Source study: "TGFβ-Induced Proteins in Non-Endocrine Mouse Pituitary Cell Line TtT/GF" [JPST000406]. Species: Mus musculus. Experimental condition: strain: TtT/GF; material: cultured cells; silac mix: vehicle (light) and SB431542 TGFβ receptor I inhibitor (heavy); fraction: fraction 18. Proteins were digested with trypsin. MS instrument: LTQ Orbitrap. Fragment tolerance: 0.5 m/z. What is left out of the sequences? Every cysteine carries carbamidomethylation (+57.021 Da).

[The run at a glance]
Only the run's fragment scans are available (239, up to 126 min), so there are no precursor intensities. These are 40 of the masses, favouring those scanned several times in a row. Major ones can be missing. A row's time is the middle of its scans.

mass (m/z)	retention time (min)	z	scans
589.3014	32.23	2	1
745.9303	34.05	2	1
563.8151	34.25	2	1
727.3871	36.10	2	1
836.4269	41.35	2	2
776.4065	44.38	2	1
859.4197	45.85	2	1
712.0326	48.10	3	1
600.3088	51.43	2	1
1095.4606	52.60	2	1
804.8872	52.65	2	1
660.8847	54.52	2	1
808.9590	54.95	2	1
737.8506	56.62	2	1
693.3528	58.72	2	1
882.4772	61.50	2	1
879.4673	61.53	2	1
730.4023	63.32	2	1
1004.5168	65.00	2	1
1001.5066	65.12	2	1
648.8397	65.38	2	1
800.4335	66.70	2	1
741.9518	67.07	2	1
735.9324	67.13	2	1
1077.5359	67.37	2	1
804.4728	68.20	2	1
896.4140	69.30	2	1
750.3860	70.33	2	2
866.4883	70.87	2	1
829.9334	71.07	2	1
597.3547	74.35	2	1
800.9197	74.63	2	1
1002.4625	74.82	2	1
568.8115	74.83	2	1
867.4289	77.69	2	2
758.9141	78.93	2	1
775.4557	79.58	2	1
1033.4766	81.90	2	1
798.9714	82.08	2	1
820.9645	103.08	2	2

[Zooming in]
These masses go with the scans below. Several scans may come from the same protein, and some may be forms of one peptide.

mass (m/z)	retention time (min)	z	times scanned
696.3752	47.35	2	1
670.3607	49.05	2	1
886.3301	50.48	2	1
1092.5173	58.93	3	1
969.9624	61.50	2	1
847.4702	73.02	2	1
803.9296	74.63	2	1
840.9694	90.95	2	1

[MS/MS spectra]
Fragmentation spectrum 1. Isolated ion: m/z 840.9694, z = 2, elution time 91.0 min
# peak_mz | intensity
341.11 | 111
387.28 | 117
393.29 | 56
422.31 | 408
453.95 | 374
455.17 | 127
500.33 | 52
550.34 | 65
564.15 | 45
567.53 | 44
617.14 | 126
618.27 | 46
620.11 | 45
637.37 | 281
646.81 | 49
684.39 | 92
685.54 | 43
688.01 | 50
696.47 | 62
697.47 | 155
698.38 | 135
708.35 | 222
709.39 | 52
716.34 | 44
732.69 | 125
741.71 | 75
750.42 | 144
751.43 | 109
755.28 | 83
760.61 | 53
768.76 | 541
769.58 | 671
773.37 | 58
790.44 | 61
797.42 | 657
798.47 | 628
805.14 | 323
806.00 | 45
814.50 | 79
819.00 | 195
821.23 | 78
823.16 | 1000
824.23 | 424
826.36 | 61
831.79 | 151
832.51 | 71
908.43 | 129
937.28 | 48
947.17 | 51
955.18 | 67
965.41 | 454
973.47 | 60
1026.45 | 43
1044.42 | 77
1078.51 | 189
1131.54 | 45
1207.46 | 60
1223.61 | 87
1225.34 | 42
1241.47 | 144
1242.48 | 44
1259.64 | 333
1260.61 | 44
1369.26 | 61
Matched peaks: y10 = 965.41 | y4 = 422.31 | b13 = 1259.64 | y6 = 637.37 | y7 = 708.35 | y11 = 1078.51 | precursor-H2O++ = 831.79 | y9 = 908.43 | a4 = 341.11 | b8-H2O = 755.28 | b11 = 1044.42 | y5 = 550.34 | y16++ = 790.44 | b10 = 973.47 | b8 = 773.37 | y7 M+1 = 709.39 | b12 = 1131.54 | b7 = 716.34 | b13 M+1 = 1260.61 | b11-H2O = 1026.45
Match: TPIGSFLGSLASQPATK[+6.0201]
Certainty: near certain
Protein: Acetyl-CoA acetyltransferase, mitochondrial (Acat1, Q8QZT1)

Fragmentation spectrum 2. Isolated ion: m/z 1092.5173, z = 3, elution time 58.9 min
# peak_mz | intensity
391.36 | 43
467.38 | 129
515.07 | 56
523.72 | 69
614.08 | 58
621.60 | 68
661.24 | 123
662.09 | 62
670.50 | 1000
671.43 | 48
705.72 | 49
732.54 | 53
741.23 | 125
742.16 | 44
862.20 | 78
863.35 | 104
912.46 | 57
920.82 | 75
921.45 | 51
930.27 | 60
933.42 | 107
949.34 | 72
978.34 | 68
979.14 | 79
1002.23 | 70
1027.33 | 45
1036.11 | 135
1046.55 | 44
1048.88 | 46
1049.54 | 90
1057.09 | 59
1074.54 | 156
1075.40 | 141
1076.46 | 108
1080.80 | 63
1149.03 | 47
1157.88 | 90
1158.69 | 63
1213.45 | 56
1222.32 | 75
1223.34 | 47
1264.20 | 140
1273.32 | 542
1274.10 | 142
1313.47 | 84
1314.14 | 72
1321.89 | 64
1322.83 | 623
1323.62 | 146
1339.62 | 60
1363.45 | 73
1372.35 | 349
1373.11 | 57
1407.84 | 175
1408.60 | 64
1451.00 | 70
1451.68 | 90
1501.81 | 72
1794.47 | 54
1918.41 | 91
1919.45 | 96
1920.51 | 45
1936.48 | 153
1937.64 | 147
Matched peaks: y12++ = 670.50 | y24++ = 1322.83 | y23++ = 1273.32 | y25++ = 1372.35 | y26++ = 1407.84 | y23-H2O++ = 1264.20 | y19++ = 1036.11 | y8++ = 467.38 | y14++ = 741.23 | y16++ = 863.35 | y21++ = 1157.88 | y27++ = 1451.68 | y24-H2O++ = 1313.47 | y28++ = 1501.81 | y9++ = 523.72 | y12-H2O = 1321.89 | y12 = 1339.62 | b21-H2O++ = 1057.09 | b17 = 1794.47 | y21-H2O++ = 1149.03 | y9 = 1046.55 | y3 = 391.36
Match: GSETSAVVTEEDDDDEDAAPPVIAPR[+6.0201]PDHTK[+6.0201]
Certainty: near certain
Protein: Serine/threonine-protein kinase PAK 2 (Pak2, Q8CIN4)

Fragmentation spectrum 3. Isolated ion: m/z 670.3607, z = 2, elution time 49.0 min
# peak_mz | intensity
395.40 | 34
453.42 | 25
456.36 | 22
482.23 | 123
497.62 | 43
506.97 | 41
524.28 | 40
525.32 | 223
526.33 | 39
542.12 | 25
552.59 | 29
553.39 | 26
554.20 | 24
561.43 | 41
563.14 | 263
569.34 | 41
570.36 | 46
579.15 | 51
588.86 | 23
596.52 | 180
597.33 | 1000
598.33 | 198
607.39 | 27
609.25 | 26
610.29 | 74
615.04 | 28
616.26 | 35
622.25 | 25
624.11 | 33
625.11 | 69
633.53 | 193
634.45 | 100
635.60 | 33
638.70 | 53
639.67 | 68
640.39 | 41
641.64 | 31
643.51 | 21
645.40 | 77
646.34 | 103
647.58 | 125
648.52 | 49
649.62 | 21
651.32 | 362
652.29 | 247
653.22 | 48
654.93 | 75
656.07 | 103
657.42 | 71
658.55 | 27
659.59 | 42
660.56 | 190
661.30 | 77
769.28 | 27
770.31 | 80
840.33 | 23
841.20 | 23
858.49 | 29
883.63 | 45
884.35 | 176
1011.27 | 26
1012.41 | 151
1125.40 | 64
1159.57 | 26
Matched peaks: y10++ = 563.14 | y8 = 884.35 | y9 = 1012.41 | y4 = 482.23 | y7 = 770.31 | y6 = 610.29 | b5 = 570.36 | b8 = 858.49 | b7-H2O = 769.28 | b11 = 1159.57 | b8-H2O = 840.33
Match: TLIQNCGASTIR[+6.0201]
Certainty: near certain
Protein: T-complex protein 1 subunit gamma (Cct3, P80318)

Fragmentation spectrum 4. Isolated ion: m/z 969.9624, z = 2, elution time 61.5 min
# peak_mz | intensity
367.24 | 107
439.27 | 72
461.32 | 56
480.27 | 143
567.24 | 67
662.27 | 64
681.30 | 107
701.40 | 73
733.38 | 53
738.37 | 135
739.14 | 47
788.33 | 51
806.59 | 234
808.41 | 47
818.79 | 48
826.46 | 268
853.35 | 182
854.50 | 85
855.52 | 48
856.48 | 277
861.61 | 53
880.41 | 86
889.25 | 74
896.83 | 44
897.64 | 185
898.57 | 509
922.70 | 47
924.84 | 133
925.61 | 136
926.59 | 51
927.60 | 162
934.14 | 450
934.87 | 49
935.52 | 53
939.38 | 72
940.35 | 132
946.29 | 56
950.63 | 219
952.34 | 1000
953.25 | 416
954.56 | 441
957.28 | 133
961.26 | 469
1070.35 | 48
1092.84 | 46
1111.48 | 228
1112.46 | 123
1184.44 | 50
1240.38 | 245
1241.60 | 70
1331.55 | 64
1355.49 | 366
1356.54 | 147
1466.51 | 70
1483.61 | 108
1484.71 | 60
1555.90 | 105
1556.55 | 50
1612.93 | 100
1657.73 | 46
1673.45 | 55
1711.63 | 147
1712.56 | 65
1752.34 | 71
Matched peaks: precursor-H2O++ = 961.26 | y11 = 1355.49 | y14++ = 856.48 | y10 = 1240.38 | y9 = 1111.48 | y7 = 853.35 | y14 = 1711.63 | y11 M+1 = 1356.54 | y4 = 480.27 | y6 = 738.37 | b8 = 957.28 | b8-NH3 = 940.35 | y9 M+1 = 1112.46 | y12 = 1483.61 | b6-H2O = 681.30 | y3 = 367.24 | y7 M+1 = 854.50 | b8-H2O = 939.38 | y12-NH3 = 1466.51 | b5-NH3 = 567.24 | y14 M+1 = 1712.56 | y12 M+1 = 1484.71 | b14 = 1673.45 | y12-H2O++ = 733.38 | b10-NH3 = 1184.44 | y15-H2O++ = 896.83
Match: QVVEQDEEEDEELTLK[+6.0201]
Certainty: near certain
Protein: Presenilin-1 (Psen1, P49769)

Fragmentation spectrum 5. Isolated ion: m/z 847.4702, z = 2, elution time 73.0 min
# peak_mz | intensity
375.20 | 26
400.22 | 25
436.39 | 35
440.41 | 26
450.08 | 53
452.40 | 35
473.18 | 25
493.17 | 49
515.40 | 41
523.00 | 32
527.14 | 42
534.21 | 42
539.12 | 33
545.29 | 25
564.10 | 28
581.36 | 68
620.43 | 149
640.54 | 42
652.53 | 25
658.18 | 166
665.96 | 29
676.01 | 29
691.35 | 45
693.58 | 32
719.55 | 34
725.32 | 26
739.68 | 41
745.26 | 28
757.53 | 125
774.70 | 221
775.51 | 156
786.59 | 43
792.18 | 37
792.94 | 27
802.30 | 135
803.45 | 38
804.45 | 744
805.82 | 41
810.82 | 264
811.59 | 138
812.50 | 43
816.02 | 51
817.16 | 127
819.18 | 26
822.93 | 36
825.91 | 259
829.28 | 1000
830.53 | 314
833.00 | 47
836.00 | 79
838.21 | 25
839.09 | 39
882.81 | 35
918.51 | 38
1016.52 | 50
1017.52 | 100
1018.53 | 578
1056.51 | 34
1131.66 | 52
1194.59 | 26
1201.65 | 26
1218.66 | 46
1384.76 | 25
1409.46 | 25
Matched peaks: y9 = 1018.53 | b6-H2O = 658.18 | y10 = 1131.66 | y4 = 493.17 | y11 = 1218.66 | b3 = 375.20 | b5-H2O = 545.29
Match: CTLTSIPQTQALLNK[+6.0201]
Certainty: toss-up
Protein: SEC24 homolog B, COPII coat complex component (Sec24b, Q80ZX0), if the peptide is right

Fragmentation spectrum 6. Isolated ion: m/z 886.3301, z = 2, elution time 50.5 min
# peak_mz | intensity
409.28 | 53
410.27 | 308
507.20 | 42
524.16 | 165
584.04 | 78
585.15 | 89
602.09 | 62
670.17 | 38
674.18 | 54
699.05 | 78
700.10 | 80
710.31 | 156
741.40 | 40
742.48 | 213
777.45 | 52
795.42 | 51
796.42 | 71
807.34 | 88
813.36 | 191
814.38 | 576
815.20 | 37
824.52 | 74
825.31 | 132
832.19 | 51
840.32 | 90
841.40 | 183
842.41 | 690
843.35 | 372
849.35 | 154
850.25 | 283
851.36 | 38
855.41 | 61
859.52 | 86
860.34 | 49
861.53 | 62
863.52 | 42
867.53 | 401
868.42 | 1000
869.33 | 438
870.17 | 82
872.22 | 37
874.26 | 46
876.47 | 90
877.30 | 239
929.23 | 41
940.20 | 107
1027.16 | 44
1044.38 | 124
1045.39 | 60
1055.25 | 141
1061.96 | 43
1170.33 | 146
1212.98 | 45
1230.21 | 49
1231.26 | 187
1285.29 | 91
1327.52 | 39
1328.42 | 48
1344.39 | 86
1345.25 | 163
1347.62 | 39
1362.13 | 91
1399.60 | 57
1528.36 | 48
Matched peaks: y3 = 410.27 | precursor-H2O++ = 877.30 | y13-H2O++ = 813.36 | b10-NH3 = 1231.26 | y4 = 524.16 | b11-NH3 = 1345.25 | y5 = 710.31 | y9 = 1170.33 | y8 = 1055.25 | y6 = 825.31 | b9-H2O = 1044.38 | y7 = 940.20 | y10 = 1285.29 | b11 = 1362.13 | b5-NH3 = 585.15 | y6-H2O = 807.34 | b11-H2O = 1344.39 | b6-NH3 = 700.10 | b5-H2O = 584.04 | b6-H2O = 699.05 | b5 = 602.09 | b9-H2O M+1 = 1045.39 | y11 = 1399.60 | b7 = 832.19 | b10-H2O = 1230.21 | y12 = 1528.36 | y4-NH3 = 507.20 | b8-H2O = 929.23
Match: QDENDDDDDWNPCK[+6.0201]
Certainty: near certain
Protein: Importin subunit beta-1 (Kpnb1, P70168)

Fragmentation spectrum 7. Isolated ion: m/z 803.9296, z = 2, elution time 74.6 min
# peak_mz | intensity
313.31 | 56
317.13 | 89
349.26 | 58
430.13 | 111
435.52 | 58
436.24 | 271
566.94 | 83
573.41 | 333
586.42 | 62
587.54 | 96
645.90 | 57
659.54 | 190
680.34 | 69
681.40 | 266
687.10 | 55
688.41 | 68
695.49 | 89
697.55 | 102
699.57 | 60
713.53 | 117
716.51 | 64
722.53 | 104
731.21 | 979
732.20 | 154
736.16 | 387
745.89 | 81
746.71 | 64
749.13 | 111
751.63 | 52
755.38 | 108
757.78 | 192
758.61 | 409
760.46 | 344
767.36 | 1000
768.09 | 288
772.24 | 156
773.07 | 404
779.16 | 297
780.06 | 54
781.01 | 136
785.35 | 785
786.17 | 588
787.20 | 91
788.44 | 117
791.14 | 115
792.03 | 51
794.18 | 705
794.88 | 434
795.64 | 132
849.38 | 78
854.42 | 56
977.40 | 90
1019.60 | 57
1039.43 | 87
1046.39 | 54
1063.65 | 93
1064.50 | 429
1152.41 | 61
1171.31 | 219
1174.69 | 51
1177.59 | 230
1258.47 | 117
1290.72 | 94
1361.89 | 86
Matched peaks: precursor-H2O++ = 794.88 | y9 = 1064.50 | y6 = 736.16 | y5 = 573.41 | y4 = 436.24 | y12++ = 681.40 | y10 = 1177.59 | b10 = 1171.31 | b11 = 1258.47 | b4 = 430.13 | y11 = 1290.72 | y8 = 977.40 | b3 = 317.13 | y12 = 1361.89 | y7 = 849.38 | b10++ = 586.42 | y3 = 349.26 | y11++ = 645.90 | b8-NH3 = 854.42 | y9-H2O = 1046.39
Match: NMALLSQLYHSPAR[+6.0201]
Certainty: near certain
Protein: ELAV-like protein 1 (Elavl1, P70372)

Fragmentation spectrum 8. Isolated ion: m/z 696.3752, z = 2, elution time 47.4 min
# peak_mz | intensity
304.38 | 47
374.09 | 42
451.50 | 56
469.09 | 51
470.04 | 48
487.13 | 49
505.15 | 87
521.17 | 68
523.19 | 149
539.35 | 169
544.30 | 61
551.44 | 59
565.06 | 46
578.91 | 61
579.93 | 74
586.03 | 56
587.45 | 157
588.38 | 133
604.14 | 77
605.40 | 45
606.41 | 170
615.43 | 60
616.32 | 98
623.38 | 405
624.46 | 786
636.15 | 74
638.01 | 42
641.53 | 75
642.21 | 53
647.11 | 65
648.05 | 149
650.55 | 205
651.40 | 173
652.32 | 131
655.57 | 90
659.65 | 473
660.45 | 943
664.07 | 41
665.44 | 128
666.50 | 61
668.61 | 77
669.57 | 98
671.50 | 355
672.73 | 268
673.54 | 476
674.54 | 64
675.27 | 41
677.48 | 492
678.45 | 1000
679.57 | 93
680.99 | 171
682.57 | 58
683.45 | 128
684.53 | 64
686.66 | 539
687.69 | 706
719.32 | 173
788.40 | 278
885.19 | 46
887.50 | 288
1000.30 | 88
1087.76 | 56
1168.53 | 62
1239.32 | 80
Matched peaks: precursor-H2O++ = 687.69 | y6 = 673.54 | y8 = 887.50 | y7 = 788.40 | b7 = 719.32 | y5 = 539.35 | y12++ = 616.32 | b5 = 505.15 | b6 = 604.14 | y6 M+1 = 674.54 | b11 = 1168.53 | y10++ = 544.30 | y10 = 1087.76 | b5-H2O = 487.13 | b4-H2O = 374.09
Match: CGSSLVDK[+6.0201]PFAAK[+6.0201]
Certainty: near certain
Protein: Four and a half LIM domains protein 2 (Fhl2, O70433)

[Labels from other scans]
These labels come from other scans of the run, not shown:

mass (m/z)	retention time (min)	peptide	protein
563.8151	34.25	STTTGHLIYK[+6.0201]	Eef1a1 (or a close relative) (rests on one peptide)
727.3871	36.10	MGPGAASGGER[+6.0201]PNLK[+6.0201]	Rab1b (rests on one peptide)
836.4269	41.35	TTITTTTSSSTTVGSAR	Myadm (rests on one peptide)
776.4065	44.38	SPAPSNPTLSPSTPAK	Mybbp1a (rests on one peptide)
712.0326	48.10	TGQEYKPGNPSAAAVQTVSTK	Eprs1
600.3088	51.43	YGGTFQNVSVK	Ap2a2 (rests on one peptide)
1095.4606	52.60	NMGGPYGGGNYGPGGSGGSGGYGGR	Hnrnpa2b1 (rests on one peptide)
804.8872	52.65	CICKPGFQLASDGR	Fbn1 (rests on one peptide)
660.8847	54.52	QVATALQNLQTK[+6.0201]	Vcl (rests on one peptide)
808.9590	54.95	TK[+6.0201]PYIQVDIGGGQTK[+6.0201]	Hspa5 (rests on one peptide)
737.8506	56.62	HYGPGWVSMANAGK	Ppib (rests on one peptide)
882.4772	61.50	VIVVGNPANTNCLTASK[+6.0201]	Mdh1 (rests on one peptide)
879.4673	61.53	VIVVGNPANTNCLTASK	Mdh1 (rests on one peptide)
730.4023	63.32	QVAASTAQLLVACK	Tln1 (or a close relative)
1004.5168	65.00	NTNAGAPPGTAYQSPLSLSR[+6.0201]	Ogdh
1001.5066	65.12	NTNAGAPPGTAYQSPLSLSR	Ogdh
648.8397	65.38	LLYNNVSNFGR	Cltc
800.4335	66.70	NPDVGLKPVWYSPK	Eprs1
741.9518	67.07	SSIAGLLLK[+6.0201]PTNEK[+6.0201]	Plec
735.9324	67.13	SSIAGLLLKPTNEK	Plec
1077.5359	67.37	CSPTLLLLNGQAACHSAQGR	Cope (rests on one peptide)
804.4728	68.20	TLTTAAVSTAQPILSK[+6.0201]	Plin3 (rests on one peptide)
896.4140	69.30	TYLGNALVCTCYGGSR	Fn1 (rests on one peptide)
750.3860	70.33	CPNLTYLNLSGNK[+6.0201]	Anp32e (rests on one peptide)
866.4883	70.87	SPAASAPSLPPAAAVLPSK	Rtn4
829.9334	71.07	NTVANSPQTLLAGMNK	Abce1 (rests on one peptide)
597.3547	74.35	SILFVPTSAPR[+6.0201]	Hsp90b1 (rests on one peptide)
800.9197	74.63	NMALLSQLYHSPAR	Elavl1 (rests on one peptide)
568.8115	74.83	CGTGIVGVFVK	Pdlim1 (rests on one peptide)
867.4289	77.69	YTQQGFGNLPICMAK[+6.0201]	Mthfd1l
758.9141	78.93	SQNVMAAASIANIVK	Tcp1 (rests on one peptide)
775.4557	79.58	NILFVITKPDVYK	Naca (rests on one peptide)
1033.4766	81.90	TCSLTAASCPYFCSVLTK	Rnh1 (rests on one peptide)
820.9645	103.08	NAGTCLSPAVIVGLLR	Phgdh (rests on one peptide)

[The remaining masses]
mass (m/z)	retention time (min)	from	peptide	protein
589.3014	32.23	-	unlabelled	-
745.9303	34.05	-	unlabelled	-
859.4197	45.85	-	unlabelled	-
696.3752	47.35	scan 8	CGSSLVDK[+6.0201]PFAAK[+6.0201]	Fhl2
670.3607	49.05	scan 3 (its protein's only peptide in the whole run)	TLIQNCGASTIR[+6.0201]	Cct3 (rests on one peptide)
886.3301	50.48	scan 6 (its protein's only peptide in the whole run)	QDENDDDDDWNPCK[+6.0201]	Kpnb1 (rests on one peptide)
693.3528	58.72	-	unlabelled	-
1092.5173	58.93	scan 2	GSETSAVVTEEDDDDEDAAPPVIAPR[+6.0201]PDHTK[+6.0201]	Pak2
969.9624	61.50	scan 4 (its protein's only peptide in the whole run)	QVVEQDEEEDEELTLK[+6.0201]	Psen1 (rests on one peptide)
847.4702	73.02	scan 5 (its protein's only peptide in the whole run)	CTLTSIPQTQALLNK[+6.0201] (only a guess)	Sec24b, if the peptide is right (rests on one peptide)
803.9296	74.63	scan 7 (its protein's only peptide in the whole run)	NMALLSQLYHSPAR[+6.0201]	Elavl1 (rests on one peptide)
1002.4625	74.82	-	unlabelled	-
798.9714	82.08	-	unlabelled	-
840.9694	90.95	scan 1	TPIGSFLGSLASQPATK[+6.0201]	Acat1